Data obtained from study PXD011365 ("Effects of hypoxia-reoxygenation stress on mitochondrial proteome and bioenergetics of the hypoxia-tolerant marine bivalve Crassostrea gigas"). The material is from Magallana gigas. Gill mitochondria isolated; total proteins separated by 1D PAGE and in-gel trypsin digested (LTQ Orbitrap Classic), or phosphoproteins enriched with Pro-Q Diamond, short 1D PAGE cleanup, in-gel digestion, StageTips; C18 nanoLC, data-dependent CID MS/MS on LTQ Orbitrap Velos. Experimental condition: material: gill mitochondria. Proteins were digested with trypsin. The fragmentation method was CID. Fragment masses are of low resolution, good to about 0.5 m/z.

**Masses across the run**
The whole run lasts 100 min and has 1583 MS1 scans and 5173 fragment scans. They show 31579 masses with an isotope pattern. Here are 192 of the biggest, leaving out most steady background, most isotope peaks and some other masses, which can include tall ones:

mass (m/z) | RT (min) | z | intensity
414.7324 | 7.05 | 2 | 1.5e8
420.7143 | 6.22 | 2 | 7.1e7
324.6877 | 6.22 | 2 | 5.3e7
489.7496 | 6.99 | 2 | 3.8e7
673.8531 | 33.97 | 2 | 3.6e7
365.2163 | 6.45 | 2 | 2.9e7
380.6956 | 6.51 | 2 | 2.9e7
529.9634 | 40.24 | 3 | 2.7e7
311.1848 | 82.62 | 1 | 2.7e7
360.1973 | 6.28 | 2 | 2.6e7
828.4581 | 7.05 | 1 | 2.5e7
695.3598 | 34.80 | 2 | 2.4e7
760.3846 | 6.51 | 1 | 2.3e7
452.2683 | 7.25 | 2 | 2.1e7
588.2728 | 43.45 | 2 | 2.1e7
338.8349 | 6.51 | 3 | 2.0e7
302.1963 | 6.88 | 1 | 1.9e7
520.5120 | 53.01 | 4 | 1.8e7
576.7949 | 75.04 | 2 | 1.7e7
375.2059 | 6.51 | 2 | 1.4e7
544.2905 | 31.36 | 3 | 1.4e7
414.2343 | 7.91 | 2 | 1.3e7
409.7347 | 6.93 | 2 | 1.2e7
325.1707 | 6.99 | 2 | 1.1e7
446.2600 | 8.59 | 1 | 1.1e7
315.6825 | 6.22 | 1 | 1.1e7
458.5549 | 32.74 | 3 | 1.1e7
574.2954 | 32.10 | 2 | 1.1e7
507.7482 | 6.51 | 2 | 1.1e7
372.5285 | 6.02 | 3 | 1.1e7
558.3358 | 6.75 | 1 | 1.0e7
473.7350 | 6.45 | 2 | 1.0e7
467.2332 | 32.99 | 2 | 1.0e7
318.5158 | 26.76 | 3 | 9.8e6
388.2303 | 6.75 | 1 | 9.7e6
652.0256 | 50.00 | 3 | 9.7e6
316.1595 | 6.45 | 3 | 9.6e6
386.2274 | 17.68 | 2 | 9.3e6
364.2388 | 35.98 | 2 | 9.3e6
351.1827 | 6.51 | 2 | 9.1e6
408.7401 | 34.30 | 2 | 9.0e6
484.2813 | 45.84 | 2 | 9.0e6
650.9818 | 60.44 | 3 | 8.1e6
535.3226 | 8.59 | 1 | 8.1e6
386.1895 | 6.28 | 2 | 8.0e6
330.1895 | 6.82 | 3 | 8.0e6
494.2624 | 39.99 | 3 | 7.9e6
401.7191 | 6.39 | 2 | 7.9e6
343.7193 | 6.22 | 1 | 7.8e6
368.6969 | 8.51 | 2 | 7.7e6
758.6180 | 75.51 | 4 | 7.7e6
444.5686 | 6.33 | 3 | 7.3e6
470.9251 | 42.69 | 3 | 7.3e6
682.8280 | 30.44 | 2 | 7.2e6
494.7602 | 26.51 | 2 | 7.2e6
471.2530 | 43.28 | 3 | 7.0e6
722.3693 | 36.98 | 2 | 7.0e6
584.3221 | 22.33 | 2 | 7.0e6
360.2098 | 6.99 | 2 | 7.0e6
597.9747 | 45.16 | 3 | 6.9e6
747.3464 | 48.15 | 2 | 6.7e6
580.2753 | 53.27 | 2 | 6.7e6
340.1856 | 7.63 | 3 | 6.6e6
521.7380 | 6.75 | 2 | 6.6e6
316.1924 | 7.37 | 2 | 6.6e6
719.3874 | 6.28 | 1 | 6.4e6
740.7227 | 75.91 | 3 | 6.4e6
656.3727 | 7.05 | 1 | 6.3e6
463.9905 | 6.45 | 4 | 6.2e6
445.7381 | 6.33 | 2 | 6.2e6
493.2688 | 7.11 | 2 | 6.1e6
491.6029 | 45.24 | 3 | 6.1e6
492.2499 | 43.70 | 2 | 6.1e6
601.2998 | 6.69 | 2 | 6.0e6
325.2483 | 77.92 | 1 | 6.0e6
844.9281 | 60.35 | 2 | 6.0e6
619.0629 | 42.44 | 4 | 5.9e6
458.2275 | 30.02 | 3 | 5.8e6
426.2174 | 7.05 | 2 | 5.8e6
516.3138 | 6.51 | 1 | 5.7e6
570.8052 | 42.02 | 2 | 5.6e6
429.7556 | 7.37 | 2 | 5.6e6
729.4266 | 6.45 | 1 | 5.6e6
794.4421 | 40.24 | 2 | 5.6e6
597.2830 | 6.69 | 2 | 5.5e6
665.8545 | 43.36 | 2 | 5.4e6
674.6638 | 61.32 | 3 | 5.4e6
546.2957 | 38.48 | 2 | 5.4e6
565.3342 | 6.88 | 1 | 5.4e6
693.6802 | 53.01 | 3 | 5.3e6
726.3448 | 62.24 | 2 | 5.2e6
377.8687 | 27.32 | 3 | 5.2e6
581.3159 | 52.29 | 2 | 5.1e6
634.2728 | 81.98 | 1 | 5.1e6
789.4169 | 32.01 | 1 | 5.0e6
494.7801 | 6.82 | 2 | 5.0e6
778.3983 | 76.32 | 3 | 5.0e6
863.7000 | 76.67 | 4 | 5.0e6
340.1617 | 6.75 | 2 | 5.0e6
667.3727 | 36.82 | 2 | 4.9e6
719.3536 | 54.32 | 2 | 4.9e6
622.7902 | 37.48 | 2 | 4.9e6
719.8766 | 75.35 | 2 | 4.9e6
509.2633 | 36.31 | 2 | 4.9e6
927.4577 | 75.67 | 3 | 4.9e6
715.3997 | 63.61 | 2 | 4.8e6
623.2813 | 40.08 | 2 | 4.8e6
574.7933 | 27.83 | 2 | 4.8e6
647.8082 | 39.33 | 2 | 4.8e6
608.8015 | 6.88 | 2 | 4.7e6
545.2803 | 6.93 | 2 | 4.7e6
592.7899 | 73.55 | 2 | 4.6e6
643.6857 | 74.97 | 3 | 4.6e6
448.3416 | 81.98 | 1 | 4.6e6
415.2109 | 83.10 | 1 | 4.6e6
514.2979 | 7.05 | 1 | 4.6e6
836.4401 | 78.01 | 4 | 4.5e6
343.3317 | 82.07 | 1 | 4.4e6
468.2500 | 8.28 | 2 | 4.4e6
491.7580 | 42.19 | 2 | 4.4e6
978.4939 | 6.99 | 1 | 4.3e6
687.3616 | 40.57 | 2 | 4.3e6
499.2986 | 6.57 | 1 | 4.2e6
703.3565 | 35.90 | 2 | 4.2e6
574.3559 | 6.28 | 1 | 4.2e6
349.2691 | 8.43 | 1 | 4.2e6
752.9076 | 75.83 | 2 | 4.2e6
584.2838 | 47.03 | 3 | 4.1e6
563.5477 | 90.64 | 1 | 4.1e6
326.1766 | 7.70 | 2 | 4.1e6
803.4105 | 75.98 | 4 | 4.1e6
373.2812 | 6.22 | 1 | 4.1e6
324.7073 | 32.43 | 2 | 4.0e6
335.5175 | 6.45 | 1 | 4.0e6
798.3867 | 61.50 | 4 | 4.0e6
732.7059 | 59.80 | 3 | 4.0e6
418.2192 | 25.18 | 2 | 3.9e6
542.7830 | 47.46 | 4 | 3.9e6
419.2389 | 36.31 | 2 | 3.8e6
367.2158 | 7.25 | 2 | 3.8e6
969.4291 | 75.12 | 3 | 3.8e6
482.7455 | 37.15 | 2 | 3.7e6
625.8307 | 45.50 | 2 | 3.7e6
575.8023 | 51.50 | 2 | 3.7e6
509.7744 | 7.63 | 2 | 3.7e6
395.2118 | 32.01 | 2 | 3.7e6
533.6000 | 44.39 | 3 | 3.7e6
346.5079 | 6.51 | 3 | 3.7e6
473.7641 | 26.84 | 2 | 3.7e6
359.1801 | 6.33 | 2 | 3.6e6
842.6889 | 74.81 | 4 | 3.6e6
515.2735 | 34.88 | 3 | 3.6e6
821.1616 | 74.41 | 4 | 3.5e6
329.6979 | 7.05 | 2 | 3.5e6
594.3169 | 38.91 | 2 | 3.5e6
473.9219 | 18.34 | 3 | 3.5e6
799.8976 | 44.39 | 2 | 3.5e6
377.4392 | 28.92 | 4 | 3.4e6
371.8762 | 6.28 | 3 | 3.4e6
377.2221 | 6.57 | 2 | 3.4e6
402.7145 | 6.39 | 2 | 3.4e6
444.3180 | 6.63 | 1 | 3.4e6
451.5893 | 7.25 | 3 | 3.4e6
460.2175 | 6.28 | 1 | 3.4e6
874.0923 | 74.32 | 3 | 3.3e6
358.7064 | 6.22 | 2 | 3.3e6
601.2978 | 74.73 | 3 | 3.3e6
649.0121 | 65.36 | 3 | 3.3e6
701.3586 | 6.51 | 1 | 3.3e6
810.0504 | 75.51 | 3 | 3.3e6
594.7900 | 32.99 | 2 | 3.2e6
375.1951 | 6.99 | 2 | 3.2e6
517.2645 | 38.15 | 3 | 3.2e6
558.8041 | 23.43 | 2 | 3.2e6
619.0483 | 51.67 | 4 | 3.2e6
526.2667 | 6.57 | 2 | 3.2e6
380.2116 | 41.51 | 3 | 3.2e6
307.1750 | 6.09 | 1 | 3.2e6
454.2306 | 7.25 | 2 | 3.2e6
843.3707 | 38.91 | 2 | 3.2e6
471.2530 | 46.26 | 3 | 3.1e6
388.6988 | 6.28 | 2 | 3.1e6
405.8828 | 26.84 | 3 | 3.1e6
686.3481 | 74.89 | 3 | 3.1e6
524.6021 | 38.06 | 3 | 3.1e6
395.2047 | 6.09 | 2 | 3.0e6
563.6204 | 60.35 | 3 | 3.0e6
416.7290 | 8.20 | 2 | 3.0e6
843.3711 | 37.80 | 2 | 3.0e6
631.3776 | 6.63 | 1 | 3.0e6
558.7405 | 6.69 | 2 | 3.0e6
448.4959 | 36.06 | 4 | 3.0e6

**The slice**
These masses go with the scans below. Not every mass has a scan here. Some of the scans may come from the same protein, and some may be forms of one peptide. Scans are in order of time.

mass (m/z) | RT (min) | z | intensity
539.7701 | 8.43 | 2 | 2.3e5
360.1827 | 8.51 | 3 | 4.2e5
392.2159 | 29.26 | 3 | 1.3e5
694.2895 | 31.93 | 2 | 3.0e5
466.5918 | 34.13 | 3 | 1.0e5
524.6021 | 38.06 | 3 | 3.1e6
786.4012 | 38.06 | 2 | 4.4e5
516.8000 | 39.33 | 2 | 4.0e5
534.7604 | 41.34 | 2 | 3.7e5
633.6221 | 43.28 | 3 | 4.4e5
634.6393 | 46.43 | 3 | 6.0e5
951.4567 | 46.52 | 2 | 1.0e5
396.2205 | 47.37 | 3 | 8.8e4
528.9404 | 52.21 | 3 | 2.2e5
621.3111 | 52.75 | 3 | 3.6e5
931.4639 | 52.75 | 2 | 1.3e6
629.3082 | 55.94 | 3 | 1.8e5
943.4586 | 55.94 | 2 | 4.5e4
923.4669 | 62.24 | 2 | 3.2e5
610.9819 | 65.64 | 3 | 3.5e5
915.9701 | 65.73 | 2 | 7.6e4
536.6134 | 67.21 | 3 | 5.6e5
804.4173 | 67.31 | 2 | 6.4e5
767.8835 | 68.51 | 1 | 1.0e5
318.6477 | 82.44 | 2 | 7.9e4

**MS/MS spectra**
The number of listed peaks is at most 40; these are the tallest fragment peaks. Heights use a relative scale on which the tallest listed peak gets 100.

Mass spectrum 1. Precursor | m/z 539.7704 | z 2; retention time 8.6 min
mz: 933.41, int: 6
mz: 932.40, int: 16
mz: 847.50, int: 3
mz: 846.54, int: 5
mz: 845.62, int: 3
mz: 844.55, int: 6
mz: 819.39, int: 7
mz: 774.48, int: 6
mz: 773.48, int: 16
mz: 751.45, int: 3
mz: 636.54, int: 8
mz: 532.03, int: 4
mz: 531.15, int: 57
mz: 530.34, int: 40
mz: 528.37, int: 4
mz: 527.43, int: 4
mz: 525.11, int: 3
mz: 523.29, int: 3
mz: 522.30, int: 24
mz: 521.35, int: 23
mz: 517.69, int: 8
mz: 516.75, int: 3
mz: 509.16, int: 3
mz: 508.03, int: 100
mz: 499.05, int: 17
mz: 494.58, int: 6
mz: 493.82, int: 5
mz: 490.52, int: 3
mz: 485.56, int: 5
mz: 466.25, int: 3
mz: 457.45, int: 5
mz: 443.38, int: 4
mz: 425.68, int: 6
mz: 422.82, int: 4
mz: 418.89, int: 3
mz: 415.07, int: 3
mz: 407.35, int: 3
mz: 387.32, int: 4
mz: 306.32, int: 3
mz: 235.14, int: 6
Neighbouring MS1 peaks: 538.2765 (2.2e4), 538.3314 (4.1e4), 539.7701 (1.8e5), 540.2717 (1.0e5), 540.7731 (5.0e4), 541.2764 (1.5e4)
Call: M[Oxidation]SAHQTFLK
Confidence: near certain
Fragment assignments:
b2+ 235.14
b3+ 306.32
y6++ 387.32
y3+ 407.35
y7++ 422.82
b4+ 443.38
y8++ 466.25
y4+ 508.03
y4+ M+1 509.16
precursor-H2O++ 531.15
y5+ 636.54
y6+ 773.48
y6+ M+1 774.48
b7+ 819.39
y7+ 844.55
y7+ M+1 845.62
b8+ 932.40
b8+ M+1 933.41

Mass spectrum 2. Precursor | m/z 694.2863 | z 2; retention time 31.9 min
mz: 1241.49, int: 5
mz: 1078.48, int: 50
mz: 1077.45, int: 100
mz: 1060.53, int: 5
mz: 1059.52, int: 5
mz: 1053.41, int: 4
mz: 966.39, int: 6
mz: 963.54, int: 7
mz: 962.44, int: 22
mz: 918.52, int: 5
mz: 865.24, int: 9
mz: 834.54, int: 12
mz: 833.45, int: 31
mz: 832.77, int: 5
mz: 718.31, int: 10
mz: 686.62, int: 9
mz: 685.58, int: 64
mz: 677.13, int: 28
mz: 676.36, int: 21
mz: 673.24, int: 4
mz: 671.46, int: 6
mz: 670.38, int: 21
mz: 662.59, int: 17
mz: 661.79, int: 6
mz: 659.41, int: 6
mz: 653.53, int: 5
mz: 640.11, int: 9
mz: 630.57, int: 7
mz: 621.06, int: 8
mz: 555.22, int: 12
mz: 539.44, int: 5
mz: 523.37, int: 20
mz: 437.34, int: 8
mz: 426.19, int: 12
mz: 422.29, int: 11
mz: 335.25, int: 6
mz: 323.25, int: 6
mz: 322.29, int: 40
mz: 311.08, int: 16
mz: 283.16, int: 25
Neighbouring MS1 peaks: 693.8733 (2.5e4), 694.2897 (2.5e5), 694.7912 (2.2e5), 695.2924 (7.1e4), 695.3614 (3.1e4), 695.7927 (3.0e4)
Call: FYDEYM[Oxidation]TSTSK
Confidence: near certain
Fragment assignments:
a2+ 283.16
b2+ 311.08
y3+ 335.25
y4+ 422.29
b3+ 426.19
y5+ 523.37
y9++ 539.44
b4+ 555.22
y10++ 621.06
y6+ 670.38
y6+ M+1 671.46
precursor-H2O++ 685.58
b5+ 718.31
y7+ 833.45
y7+ M+1 834.54
b6+ 865.24
y8+ 962.44
y8+ M+1 963.54
b7+ 966.39
b8+ 1053.41
y9-H2O+ 1059.52
y9-NH3+ 1060.53
y9+ 1077.45
y9+ M+1 1078.48
b10+ 1241.49

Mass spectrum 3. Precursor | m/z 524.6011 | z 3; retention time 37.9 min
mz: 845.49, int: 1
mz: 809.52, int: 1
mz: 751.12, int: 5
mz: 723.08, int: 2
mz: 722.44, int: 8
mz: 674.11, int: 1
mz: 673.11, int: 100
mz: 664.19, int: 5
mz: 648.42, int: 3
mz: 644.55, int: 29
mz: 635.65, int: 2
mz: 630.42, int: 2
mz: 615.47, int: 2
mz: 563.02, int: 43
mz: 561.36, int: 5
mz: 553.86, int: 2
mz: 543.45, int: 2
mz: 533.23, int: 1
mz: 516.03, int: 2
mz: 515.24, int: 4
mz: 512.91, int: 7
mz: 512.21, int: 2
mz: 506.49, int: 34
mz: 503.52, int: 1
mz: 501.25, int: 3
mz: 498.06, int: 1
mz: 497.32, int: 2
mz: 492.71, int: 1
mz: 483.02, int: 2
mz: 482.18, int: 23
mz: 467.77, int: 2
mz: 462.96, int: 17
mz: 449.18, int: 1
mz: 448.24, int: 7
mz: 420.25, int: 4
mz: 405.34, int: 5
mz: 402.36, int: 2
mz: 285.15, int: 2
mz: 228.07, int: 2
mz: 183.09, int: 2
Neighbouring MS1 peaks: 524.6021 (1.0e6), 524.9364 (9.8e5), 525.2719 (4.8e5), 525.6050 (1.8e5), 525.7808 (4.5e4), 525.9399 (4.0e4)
Call: AGVGYLSN[Deamidated]GHNVVQR
Confidence: near certain
Fragment assignments:
b3+ 228.07
y3+ 402.36
y7++ 405.34
a5+ 420.25
b5+ 448.24
b5+ M+1 449.18
y8++ 462.96
y13+++ 482.18
y9++ 506.49
b6+ 561.36
y10++ 563.02
y11++ 644.55
b7+ 648.42
y12++ 673.11
y13++ 722.44
y14++ 751.12
y7+ 809.52

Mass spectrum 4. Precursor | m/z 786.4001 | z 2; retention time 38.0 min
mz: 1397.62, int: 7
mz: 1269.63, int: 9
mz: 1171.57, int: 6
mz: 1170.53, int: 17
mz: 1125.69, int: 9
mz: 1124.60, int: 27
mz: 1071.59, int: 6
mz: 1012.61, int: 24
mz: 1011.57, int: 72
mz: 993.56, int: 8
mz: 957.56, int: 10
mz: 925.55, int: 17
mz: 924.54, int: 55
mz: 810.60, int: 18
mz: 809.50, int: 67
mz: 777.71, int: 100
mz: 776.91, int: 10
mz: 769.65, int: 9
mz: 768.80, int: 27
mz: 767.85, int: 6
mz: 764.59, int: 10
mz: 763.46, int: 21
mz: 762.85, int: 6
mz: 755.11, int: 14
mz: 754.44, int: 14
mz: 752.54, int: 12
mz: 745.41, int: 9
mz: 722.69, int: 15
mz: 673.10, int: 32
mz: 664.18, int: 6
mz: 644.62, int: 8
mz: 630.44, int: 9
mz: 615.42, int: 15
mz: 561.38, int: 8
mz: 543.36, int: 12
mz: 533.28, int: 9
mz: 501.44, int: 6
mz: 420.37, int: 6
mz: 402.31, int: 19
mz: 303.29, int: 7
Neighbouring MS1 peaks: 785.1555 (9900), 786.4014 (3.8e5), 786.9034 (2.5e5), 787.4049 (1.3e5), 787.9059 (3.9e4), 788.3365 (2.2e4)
The same neutral mass as scan 3, at another charge and at about the same time. Recurring here: that scan's b6+, y3+, y7+, y11++, y12++ and y13++.
Call: AGVGYLSN[Deamidated]GHNVVQR
Confidence: near certain
Fragment assignments:
y2+ 303.29
y3+ 402.31
a5+ 420.37
y4+ 501.44
a6+ 533.28
b6-H2O+ 543.36
b6+ 561.38
y5+ 615.42
b7-H2O+ 630.44
y11++ 644.62
y12++ 673.10
y13++ 722.69
b8-H2O+ 745.41
y6+ 752.54
b8+ 763.46
b8+ M+1 764.59
precursor-H2O++ 777.71
y7+ 809.50
y7+ M+1 810.60
y8+ 924.54
y8+ M+1 925.55
b10+ 957.56
y9-H2O+ 993.56
y9+ 1011.57
y9+ M+1 1012.61
b11+ 1071.59
y10+ 1124.60
y10+ M+1 1125.69
b12+ 1170.53
b12+ M+1 1171.57
b13+ 1269.63
b14+ 1397.62

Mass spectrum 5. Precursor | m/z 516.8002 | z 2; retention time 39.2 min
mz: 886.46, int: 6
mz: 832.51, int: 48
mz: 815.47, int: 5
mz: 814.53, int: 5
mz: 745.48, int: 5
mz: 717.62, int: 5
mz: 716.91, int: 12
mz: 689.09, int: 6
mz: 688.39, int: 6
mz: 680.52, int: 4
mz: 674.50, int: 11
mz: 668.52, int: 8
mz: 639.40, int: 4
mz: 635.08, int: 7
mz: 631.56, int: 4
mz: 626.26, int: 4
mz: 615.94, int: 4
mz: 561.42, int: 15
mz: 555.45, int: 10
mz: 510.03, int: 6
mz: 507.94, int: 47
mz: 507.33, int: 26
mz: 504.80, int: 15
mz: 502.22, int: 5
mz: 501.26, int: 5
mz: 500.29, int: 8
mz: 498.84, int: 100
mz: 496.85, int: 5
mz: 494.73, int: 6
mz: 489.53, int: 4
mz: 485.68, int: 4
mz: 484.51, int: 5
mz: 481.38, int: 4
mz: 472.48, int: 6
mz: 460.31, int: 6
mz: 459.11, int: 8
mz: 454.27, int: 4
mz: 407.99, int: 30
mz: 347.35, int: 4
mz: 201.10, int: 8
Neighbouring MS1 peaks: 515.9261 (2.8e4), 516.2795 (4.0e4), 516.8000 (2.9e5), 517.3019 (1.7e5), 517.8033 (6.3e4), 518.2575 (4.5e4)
Call: VTSALTEALK
Confidence: near certain
Fragment assignments:
b2+ 201.10
y8-H2O++ 407.99
b5-H2O+ 454.27
b5+ 472.48
precursor-H2O++ 507.94
b6-H2O+ 555.45
y5+ 561.42
y6+ 674.50
y8-H2O+ 814.53
y8+ 832.51
b9+ 886.46

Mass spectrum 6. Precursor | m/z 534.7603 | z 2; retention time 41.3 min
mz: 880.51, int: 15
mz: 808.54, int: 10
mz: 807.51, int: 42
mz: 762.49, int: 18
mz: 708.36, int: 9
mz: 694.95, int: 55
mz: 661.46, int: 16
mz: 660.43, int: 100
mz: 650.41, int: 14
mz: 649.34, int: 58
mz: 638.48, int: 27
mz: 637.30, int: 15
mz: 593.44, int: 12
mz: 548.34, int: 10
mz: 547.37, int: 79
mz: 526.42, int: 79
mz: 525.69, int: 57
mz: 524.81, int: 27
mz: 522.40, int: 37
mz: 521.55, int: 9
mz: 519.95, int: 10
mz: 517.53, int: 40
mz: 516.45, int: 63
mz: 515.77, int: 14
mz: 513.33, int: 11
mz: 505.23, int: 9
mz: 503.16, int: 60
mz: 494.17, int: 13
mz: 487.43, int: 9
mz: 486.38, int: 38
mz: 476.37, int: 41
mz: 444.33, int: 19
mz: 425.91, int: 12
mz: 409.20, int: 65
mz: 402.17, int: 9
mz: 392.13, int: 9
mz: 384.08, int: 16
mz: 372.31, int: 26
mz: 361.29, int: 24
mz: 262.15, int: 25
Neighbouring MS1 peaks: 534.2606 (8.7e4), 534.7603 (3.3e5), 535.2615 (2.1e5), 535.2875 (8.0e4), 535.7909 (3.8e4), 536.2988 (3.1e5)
Call: M[Oxidation]NFLADSVR
Confidence: near certain
Fragment assignments:
b2+ 262.15
y3+ 361.29
b3-NH3+ 392.13
b3+ 409.20
y4+ 476.37
b4-NH3+ 505.23
b4+ 522.40
precursor-H2O++ 525.69
y5+ 547.37
y5+ M+1 548.34
b5+ 593.44
y6+ 660.43
y6+ M+1 661.46
b6+ 708.36
y7+ 807.51
y7+ M+1 808.54

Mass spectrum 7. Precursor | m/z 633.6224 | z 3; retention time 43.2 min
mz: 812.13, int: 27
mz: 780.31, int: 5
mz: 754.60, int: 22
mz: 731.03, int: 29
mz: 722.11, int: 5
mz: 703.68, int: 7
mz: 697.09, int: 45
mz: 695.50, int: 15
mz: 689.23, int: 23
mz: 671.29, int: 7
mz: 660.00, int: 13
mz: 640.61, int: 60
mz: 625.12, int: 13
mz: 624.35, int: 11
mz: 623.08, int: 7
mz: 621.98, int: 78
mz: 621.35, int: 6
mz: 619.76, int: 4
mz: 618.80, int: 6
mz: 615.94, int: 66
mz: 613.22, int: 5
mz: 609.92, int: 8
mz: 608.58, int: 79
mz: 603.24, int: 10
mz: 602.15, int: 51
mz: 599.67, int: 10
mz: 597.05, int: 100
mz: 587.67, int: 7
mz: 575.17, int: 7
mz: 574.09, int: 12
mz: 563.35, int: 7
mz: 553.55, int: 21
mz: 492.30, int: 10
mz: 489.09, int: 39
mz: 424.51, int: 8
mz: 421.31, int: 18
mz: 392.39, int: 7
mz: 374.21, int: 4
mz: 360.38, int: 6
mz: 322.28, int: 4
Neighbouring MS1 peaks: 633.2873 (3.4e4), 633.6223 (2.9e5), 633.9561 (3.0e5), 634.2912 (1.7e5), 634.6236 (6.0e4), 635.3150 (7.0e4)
Call: EFDDLSSEEQRAAVM[Oxidation]R
Confidence: near certain
Fragment assignments:
y2+ 322.28
y6++ 360.38
b3-H2O+ 374.21
y3+ 421.31
y7++ 424.51
y8++ 489.09
y4+ 492.30
y9++ 553.55
y5+ 563.35
y10++ 597.05
y11++ 640.61
b11-H2O++ 660.00
b6-H2O+ 689.23
b12-H2O++ 695.50
y12++ 697.09
b13-H2O++ 731.03
y13++ 754.60
y14++ 812.13

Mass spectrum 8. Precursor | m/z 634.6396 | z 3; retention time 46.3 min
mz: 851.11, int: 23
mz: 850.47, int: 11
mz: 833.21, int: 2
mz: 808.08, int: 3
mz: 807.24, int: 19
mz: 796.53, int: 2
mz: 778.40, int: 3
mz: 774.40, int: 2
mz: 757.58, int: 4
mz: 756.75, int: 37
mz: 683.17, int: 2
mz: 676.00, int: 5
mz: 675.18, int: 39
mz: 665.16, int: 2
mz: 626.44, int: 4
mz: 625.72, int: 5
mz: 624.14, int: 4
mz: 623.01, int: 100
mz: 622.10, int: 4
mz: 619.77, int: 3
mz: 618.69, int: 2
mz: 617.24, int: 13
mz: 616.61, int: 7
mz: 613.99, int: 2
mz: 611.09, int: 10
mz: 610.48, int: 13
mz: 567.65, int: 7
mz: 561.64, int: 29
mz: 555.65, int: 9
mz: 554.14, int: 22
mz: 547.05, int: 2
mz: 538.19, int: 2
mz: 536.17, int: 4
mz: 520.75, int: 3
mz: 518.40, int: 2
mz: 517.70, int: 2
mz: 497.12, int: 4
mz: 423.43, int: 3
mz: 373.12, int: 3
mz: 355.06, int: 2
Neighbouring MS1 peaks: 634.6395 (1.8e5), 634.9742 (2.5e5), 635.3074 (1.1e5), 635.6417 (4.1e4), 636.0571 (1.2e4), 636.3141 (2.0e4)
Call: DSSTYELNFM[Oxidation]QAKPVR
Confidence: near certain
Fragment assignments:
b4-H2O+ 373.12
y7++ 423.43
b5-H2O+ 536.17
b5+ or y9++ 554.14
y10++ 610.48
y11++ 675.18
y12++ 756.75
b7-H2O+ 778.40
y13++ 807.24
y14++ 850.47

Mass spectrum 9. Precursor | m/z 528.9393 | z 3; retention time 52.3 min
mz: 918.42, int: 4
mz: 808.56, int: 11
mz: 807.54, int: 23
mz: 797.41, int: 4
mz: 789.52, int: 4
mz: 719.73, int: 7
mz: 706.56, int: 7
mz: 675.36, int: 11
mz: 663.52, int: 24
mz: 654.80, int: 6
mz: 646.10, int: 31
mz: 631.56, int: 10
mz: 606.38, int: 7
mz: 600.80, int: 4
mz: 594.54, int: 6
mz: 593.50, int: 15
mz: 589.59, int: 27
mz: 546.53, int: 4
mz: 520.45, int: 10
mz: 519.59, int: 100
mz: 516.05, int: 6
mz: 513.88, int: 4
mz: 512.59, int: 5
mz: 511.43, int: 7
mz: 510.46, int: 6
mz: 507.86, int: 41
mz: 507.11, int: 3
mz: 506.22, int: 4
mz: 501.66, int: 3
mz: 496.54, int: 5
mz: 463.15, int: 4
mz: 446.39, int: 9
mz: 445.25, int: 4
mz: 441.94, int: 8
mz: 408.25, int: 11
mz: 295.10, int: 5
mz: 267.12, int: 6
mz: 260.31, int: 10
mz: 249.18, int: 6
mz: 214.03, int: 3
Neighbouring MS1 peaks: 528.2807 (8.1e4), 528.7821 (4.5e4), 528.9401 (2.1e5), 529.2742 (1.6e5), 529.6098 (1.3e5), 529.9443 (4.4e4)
Call: M[Oxidation]FLFNKIEGNDIK
Confidence: near certain
Fragment assignments:
y2+ 260.31
a2+ 267.12
b2+ 295.10
b3+ 408.25
y9++ 516.05
y10++ 589.59
y11++ 646.10
b11++ 663.52
y6+ 675.36
b6+ 797.41

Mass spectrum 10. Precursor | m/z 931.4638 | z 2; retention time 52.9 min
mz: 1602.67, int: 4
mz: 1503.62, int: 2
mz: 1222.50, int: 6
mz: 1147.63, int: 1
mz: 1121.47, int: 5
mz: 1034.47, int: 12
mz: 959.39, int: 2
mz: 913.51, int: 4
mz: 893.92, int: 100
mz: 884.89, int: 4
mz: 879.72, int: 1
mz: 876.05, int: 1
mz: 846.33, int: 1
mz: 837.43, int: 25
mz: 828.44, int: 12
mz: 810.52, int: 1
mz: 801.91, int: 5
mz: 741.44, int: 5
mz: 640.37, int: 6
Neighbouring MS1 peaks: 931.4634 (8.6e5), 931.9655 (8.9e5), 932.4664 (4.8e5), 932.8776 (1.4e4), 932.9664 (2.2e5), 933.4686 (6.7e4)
Call: ASPPSTVTSPSGSM[Oxidation]SLVAIG
Confidence: very likely
Fragment assignments:
b7+ 640.37
b8+ 741.44
b9+ 828.44
y11+ 1034.47
y12+ 1121.47
y13+ 1222.50
b16+ 1503.62
b17+ 1602.67

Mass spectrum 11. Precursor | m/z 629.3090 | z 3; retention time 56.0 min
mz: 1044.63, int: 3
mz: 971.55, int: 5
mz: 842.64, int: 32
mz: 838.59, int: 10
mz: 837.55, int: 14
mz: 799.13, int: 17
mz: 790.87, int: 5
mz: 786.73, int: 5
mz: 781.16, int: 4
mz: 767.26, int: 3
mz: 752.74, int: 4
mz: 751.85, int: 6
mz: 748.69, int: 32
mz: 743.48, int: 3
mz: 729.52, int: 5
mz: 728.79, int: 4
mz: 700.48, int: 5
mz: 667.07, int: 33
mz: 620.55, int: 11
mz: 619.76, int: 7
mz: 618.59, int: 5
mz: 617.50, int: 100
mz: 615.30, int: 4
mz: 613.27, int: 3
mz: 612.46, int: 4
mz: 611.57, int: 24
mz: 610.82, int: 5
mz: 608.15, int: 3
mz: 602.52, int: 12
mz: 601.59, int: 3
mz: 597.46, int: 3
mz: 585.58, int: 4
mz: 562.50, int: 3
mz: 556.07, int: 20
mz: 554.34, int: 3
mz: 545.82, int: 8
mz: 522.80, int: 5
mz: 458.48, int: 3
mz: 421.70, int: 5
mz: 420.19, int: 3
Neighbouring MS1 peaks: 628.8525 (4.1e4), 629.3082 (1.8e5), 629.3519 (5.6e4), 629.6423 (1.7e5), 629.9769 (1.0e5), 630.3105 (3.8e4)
Relative to scan 8, this peptide measures about 15.99 Da lighter. Shifted by that mass, divided by the ion's charge: that scan's y10++ to 602.52, y11++ to 667.07, y12++ to 748.69, y13++ to 799.13, y14++ to 842.64.
Call: DSSTYELNFMQAKPVR
Confidence: very likely
Fragment assignments:
y9++ 545.82
b5+ 554.34
y14-H2O+++ 556.07
y10++ 602.52
y11++ 667.07
y12++ 748.69
y13++ 799.13
y14++ 842.64

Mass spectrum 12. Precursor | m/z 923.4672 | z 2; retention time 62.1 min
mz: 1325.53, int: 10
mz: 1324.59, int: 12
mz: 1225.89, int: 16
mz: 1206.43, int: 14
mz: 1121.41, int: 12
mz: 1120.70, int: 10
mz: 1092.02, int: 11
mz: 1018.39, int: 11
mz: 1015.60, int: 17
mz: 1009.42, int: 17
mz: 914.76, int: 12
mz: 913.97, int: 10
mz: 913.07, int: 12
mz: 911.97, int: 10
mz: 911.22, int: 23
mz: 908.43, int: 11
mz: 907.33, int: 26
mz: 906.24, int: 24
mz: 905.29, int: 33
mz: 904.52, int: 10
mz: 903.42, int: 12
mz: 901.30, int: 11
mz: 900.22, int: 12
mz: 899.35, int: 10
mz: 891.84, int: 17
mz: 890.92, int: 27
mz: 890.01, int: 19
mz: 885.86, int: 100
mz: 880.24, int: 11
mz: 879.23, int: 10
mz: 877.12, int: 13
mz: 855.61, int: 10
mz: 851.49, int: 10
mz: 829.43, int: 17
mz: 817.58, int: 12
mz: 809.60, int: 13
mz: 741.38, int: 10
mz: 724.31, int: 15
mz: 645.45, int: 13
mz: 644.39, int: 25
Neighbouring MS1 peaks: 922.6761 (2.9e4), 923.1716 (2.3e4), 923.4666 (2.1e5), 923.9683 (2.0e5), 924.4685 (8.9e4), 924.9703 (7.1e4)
Against scan 10, this peptide measures about 15.99 Da lighter. Shared peaks include scan 10's b8+. Shifted by that mass: that scan's y11+ to 1018.39, y13+ to 1206.43.
Call: ASPPSTVTSPSGSMSLVAIG
Confidence: toss-up
Fragment assignments:
b8+ 741.38
y10-H2O+ 903.42
precursor-H2O++ 914.76
y11+ 1018.39
y13+ 1206.43

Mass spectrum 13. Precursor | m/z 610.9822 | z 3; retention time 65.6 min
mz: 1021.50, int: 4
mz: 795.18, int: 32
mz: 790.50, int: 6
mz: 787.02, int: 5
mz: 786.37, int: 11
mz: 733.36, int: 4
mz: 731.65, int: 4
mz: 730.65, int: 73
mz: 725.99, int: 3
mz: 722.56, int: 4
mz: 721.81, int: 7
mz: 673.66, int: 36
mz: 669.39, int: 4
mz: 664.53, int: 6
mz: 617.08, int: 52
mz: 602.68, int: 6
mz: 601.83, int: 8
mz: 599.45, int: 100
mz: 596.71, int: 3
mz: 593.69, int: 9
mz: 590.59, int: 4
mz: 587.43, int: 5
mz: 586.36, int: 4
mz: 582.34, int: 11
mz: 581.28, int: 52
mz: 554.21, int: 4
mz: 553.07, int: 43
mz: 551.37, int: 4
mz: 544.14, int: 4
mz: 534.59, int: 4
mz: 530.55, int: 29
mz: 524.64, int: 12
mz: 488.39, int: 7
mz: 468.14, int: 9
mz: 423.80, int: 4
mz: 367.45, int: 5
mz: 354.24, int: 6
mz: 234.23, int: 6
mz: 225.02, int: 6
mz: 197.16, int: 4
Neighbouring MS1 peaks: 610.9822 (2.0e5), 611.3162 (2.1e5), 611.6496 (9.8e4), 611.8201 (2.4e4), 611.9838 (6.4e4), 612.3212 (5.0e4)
Call: EIENIQEELKEIESK
Confidence: near certain
Fragment assignments:
y2+ 234.23
b3-H2O+ 354.24
y6++ 367.45
y7++ 423.80
b4-H2O+ 468.14
y8++ 488.39
y13-H2O+++ or y13-NH3+++ 524.64
y13+++ 530.55
y9++ 553.07
b5-H2O+ 581.28
b5-H2O+ M+1 582.34
y5-H2O+ 587.43
b5+ 599.45
y10++ 617.08
b11-H2O++ 669.39
y11++ 673.66
b12-H2O++ 725.99
y12++ 730.65
y6+ 733.36
y13-NH3++ or y13-H2O++ 786.37
b13-H2O++ 790.50
y13++ 795.18

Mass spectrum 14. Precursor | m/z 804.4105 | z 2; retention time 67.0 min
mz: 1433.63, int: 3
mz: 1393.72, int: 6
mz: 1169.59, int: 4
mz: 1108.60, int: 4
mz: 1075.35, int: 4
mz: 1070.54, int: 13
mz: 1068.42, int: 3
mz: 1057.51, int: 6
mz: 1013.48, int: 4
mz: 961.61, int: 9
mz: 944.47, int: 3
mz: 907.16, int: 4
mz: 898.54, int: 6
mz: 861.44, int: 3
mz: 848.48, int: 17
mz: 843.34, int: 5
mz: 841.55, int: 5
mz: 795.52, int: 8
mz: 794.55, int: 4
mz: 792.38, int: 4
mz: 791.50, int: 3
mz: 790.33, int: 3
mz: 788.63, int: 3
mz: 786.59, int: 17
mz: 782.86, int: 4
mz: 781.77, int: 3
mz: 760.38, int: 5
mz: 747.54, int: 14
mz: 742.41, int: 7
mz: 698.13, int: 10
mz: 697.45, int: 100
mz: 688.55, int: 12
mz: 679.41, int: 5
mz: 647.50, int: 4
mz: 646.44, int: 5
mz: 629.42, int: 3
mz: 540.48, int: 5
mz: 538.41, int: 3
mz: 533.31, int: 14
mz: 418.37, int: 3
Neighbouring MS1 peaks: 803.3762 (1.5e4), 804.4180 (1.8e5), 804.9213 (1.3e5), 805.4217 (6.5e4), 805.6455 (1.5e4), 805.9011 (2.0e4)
Call: LTPSTFLTTIDQDR
Confidence: very likely
Fragment assignments:
y3+ 418.37
y4+ 533.31
y5+ 646.44
y12-H2O++ 688.55
y12++ 697.45
b7-H2O+ 742.41
y6+ 747.54
b7+ 760.38
precursor-H2O++ 795.52
y7+ 848.48
b8+ 861.44
y8+ 961.61
y9+ 1108.60
y12+ 1393.72
b13+ 1433.63

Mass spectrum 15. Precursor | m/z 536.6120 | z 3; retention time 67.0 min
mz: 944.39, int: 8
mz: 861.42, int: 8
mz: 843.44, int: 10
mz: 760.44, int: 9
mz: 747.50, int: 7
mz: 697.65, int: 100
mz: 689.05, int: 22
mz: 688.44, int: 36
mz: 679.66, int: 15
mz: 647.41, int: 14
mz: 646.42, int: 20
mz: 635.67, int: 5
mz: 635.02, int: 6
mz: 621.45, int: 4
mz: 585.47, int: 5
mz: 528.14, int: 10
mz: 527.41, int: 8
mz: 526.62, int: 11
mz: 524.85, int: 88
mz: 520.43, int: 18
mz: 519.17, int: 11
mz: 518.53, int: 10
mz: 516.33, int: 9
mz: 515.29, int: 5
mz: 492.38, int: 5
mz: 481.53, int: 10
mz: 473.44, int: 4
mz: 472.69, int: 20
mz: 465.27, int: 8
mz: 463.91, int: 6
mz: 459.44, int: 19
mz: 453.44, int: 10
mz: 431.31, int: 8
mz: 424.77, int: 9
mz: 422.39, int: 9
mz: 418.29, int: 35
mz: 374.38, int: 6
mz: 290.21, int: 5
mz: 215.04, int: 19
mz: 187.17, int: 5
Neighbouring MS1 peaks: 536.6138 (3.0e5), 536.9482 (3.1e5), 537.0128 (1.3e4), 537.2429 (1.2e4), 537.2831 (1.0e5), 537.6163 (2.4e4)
The same neutral mass as scan 14, at another charge and at about the same time. Recurring here: scan 14's b7+, b8+, y3+, y5+, y6+ and y12++.
Call: LTPSTFLTTIDQDR
Confidence: near certain
Fragment assignments:
a2+ 187.17
y2+ 290.21
y6++ 374.38
y3+ 418.29
b8-H2O++ 422.39
y7++ 424.77
b8++ 431.31
y8++ 481.53
y4-H2O+ 515.29
y4-NH3+ 516.33
y5+ 646.42
y12-H2O++ 688.44
y12++ 697.65
y6+ 747.50
b7+ 760.44
b8+ 861.42

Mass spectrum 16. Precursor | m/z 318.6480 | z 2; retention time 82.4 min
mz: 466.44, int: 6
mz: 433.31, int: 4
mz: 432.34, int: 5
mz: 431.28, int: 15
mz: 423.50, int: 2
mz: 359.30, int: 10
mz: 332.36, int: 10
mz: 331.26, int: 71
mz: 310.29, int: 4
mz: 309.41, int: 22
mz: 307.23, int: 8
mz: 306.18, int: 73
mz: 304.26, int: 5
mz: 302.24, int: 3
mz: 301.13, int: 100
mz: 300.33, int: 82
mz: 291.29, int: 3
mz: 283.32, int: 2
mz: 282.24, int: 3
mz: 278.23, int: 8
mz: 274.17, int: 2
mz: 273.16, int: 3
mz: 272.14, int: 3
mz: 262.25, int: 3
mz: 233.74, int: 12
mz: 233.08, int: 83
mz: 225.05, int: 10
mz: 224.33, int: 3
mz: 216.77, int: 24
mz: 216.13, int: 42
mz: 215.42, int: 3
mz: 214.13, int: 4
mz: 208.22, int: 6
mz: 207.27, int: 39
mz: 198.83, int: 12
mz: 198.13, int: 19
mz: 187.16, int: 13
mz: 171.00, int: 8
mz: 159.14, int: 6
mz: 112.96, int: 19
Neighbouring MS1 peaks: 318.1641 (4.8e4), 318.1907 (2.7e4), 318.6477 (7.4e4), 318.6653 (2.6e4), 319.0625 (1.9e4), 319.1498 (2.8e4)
Call: no peptide assigned

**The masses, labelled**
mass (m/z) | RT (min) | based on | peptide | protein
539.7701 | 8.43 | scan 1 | M[Oxidation]SAHQTFLK | Dolichyl-diphosphooligosaccharide--protein glycosyltransferase subunit 2 (K1QHM2)
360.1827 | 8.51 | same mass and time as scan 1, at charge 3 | M[Oxidation]SAHQTFLK | Dolichyl-diphosphooligosaccharide--protein glycosyltransferase subunit 2 (K1QHM2)
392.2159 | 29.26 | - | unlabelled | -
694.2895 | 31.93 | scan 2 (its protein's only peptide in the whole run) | FYDEYM[Oxidation]TSTSK | Dolichyl-diphosphooligosaccharide--protein glycosyltransferase subunit DAD1 (A0A8W8K2R5) (rests on one peptide)
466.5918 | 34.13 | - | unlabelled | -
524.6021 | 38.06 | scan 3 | AGVGYLSN[Deamidated]GHNVVQR | NADH:ubiquinone reductase (H(+)-translocating) (Q9T7K4)
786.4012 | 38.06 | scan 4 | AGVGYLSN[Deamidated]GHNVVQR | NADH:ubiquinone reductase (H(+)-translocating) (Q9T7K4)
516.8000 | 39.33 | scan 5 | VTSALTEALK | Dolichyl-diphosphooligosaccharide--protein glycosyltransferase subunit 2 (K1QHM2)
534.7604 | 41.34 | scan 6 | M[Oxidation]NFLADSVR | Spectrin beta chain, brain 4 (A0A8W8I7X5)
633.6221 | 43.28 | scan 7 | EFDDLSSEEQRAAVM[Oxidation]R | Calcium-transporting ATPase (A0A8W8KGA5)
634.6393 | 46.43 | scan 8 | DSSTYELNFM[Oxidation]QAKPVR | Dolichyl-diphosphooligosaccharide--protein glycosyltransferase subunit 2 (K1QHM2)
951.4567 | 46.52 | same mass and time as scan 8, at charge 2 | DSSTYELNFM[Oxidation]QAKPVR | Dolichyl-diphosphooligosaccharide--protein glycosyltransferase subunit 2 (K1QHM2)
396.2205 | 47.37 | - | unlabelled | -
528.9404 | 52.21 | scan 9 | M[Oxidation]FLFNKIEGNDIK | Calcium-transporting ATPase (A0A8W8KGA5)
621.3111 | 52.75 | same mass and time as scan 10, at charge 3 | ASPPSTVTSPSGSM[Oxidation]SLVAIG | NADH:ubiquinone reductase (H(+)-translocating) (Q9T7K4)
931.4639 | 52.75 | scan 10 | ASPPSTVTSPSGSM[Oxidation]SLVAIG | NADH:ubiquinone reductase (H(+)-translocating) (Q9T7K4)
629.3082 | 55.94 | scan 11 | DSSTYELNFMQAKPVR | Dolichyl-diphosphooligosaccharide--protein glycosyltransferase subunit 2 (K1QHM2)
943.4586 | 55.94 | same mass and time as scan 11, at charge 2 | DSSTYELNFMQAKPVR | Dolichyl-diphosphooligosaccharide--protein glycosyltransferase subunit 2 (K1QHM2)
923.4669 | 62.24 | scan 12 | ASPPSTVTSPSGSMSLVAIG (uncertain) | NADH:ubiquinone reductase (H(+)-translocating) (Q9T7K4), if the peptide is right
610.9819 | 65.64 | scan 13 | EIENIQEELKEIESK | Spectrin beta chain, brain 4 (A0A8W8I7X5)
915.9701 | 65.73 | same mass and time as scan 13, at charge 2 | EIENIQEELKEIESK | Spectrin beta chain, brain 4 (A0A8W8I7X5)
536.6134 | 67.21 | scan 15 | LTPSTFLTTIDQDR | Dolichyl-diphosphooligosaccharide--protein glycosyltransferase subunit 2 (K1QHM2)
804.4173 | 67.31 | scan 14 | LTPSTFLTTIDQDR | Dolichyl-diphosphooligosaccharide--protein glycosyltransferase subunit 2 (K1QHM2)
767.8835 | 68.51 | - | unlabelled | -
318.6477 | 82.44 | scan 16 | unlabelled | -

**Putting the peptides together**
- Scans 1, 5, 8, 11, 14 and 15: 4 peptides of Dolichyl-diphosphooligosaccharide--protein glycosyltransferase subunit 2 (CGI_10009177, K1QHM2, Magallana gigas). These scans cover residues 21-34, 143-152, 355-370 and 489-497 of its 706 residues.
- Scans 3, 4 and 10: 2 peptides of NADH:ubiquinone reductase (H(+)-translocating) (Q9T7K4, Magallana gigas). These scans cover residues 531-565 of its 565 residues. Scan 12 may belong here too.
- Scans 6 and 13: 2 peptides of Spectrin beta chain, brain 4 (A0A8W8I7X5, Magallana gigas). These scans cover residues 502-516 and 1134-1142 of its 4128 residues.
- Scans 7 and 9: 2 peptides of Calcium-transporting ATPase (A0A8W8KGA5, Magallana gigas). These scans cover residues 366-378 and 656-671 of its 1020 residues.